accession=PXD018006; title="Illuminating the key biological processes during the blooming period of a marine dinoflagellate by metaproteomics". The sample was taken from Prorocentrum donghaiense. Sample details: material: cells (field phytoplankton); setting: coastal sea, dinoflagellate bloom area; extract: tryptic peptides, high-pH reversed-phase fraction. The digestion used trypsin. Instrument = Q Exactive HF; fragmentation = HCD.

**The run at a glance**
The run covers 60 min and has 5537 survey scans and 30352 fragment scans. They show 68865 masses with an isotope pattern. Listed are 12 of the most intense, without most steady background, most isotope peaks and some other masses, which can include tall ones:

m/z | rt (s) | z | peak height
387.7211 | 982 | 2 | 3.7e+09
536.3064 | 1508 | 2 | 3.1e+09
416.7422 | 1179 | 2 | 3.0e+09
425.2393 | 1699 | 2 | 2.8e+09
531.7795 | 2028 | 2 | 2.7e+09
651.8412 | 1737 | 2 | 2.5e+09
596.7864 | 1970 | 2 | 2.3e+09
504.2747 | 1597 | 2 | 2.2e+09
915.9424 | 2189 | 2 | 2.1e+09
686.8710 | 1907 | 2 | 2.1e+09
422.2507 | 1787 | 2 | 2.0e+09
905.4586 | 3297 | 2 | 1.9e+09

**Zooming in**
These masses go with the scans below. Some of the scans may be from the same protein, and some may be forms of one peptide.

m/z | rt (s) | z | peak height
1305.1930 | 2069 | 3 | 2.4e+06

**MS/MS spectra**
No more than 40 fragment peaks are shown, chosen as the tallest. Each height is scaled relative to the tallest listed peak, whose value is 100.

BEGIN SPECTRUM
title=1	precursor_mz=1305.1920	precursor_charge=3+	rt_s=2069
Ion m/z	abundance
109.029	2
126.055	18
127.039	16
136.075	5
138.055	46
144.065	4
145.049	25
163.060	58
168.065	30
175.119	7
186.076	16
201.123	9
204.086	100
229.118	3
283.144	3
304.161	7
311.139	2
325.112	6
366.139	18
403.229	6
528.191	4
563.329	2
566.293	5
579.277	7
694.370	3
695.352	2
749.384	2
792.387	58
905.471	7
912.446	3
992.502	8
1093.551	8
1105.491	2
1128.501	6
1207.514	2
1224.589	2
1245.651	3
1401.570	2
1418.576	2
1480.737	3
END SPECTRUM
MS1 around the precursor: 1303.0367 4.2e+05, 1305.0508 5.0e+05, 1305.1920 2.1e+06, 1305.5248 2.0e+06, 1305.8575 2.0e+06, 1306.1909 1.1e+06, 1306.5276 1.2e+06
Proposed peptide: none found

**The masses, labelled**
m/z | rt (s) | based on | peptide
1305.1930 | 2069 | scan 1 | unknown